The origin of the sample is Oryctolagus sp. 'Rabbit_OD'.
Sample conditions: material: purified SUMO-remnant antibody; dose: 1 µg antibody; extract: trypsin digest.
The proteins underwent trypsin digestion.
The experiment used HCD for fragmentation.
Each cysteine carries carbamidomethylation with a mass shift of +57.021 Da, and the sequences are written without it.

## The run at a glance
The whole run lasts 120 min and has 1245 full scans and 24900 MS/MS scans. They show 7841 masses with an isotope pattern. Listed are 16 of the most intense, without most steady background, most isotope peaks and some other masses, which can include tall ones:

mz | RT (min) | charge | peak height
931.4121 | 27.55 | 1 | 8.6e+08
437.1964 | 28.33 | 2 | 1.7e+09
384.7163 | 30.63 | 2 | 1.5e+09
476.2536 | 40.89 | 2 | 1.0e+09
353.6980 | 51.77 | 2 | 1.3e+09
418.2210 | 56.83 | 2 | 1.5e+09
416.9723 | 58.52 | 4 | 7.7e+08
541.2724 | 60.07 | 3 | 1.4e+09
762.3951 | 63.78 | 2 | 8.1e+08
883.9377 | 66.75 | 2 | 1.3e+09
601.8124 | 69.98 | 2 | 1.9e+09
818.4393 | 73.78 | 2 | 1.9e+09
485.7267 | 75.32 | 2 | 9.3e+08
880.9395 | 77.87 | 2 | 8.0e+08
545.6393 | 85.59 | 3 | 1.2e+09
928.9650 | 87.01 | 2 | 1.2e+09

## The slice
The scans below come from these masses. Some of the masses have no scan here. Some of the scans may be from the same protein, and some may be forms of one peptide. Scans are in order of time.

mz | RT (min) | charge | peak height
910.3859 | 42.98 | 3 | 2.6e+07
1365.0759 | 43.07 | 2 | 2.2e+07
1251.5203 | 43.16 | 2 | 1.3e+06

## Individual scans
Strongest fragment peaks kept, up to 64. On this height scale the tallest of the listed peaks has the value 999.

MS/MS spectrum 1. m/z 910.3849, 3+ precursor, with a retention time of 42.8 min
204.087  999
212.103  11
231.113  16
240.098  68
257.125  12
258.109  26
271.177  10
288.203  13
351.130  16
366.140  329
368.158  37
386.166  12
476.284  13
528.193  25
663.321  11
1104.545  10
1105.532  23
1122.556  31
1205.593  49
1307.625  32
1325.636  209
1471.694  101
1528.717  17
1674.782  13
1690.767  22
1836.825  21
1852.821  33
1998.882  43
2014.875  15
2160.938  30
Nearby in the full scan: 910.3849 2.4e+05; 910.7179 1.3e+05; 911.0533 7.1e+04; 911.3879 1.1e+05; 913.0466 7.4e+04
Leading candidate: EQQFN[Glycan:HexNAc4Hex4Fuc1]STIR [0.90]
From: Immunoglobulin heavy constant mu (IGHM, G1THZ6, Oryctolagus cuniculus)
Fragment ions: [(204.087, "ox HexNAc"), (240.098, "b2-H2O"), (257.125, "int QQ"), (258.109, "b2"), (271.177, "y2-NH3"), (288.203, "y2"), (366.140, "ox HexHexNAc"), (368.158, "b3-H2O"), (386.166, "b3"), (476.284, "y4"), (528.193, "ox Hex2HexNAc"), (663.321, "Y1 2+"), (1122.556, "Y0"), (1325.636, "Y1"), (1471.694, "Y1+Fuc"), (1528.717, "Y2"), (1674.782, "Y2+Fuc"), (1690.767, "Y3"), (1852.821, "Y4"), (2014.875, "Y5")]

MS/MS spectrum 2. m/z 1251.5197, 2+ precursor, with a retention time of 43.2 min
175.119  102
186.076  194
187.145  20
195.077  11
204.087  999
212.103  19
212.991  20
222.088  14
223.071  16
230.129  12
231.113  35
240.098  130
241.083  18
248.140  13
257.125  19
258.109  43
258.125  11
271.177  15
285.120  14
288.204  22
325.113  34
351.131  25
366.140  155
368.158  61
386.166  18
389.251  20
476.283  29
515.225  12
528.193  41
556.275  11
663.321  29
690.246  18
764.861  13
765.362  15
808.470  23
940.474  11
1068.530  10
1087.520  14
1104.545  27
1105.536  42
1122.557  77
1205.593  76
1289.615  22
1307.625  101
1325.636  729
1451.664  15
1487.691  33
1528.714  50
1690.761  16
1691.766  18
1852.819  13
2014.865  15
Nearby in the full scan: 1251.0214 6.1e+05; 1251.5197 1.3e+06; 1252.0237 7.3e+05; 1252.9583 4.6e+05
Leading candidate: EQQFN[Glycan:HexNAc2Hex6]STIR picked at isotope +1 [0.90]
From: Immunoglobulin heavy constant mu (IGHM, G1THZ6, Oryctolagus cuniculus)
Fragment ions: [(175.119, "y1"), (186.076, "ox HexNAc-H2O"), (204.087, "ox HexNAc"), (230.129, "y4-NH3 2+"), (240.098, "b2-H2O"), (241.083, "b2-NH3"), (257.125, "int QQ"), (258.109, "b2"), (271.177, "y2-NH3"), (288.204, "y2"), (366.140, "ox HexHexNAc"), (368.158, "b3-H2O"), (386.166, "b3"), (389.251, "y3"), (476.283, "y4"), (515.225, "b4-H2O"), (528.193, "ox Hex2HexNAc"), (663.321, "Y1 2+"), (764.861, "Y2 2+"), (765.362, "Y2 2+ isotope"), (1122.557, "Y0"), (1325.636, "Y1"), (1528.714, "Y2"), (1690.761, "Y3"), (1691.766, "Y3 isotope"), (1852.819, "Y4"), (2014.865, "Y5")]

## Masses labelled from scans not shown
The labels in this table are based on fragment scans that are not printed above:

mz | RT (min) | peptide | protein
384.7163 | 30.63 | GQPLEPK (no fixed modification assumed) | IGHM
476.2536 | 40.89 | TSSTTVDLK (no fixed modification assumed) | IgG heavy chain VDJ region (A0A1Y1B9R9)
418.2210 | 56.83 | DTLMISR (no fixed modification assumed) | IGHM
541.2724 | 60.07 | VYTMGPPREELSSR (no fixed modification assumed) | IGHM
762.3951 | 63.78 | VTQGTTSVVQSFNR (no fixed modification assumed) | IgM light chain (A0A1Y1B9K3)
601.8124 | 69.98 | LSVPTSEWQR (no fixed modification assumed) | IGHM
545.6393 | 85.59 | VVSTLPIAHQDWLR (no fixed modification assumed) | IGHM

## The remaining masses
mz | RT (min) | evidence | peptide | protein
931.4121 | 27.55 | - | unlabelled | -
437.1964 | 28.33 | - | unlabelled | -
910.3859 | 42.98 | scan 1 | EQQFN[Glycan:HexNAc4Hex4Fuc1]STIR | IGHM
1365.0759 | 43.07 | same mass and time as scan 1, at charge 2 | EQQFN[Glycan:HexNAc4Hex4Fuc1]STIR | IGHM
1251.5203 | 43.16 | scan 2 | EQQFN[Glycan:HexNAc2Hex6]STIR picked at isotope +1 | IGHM
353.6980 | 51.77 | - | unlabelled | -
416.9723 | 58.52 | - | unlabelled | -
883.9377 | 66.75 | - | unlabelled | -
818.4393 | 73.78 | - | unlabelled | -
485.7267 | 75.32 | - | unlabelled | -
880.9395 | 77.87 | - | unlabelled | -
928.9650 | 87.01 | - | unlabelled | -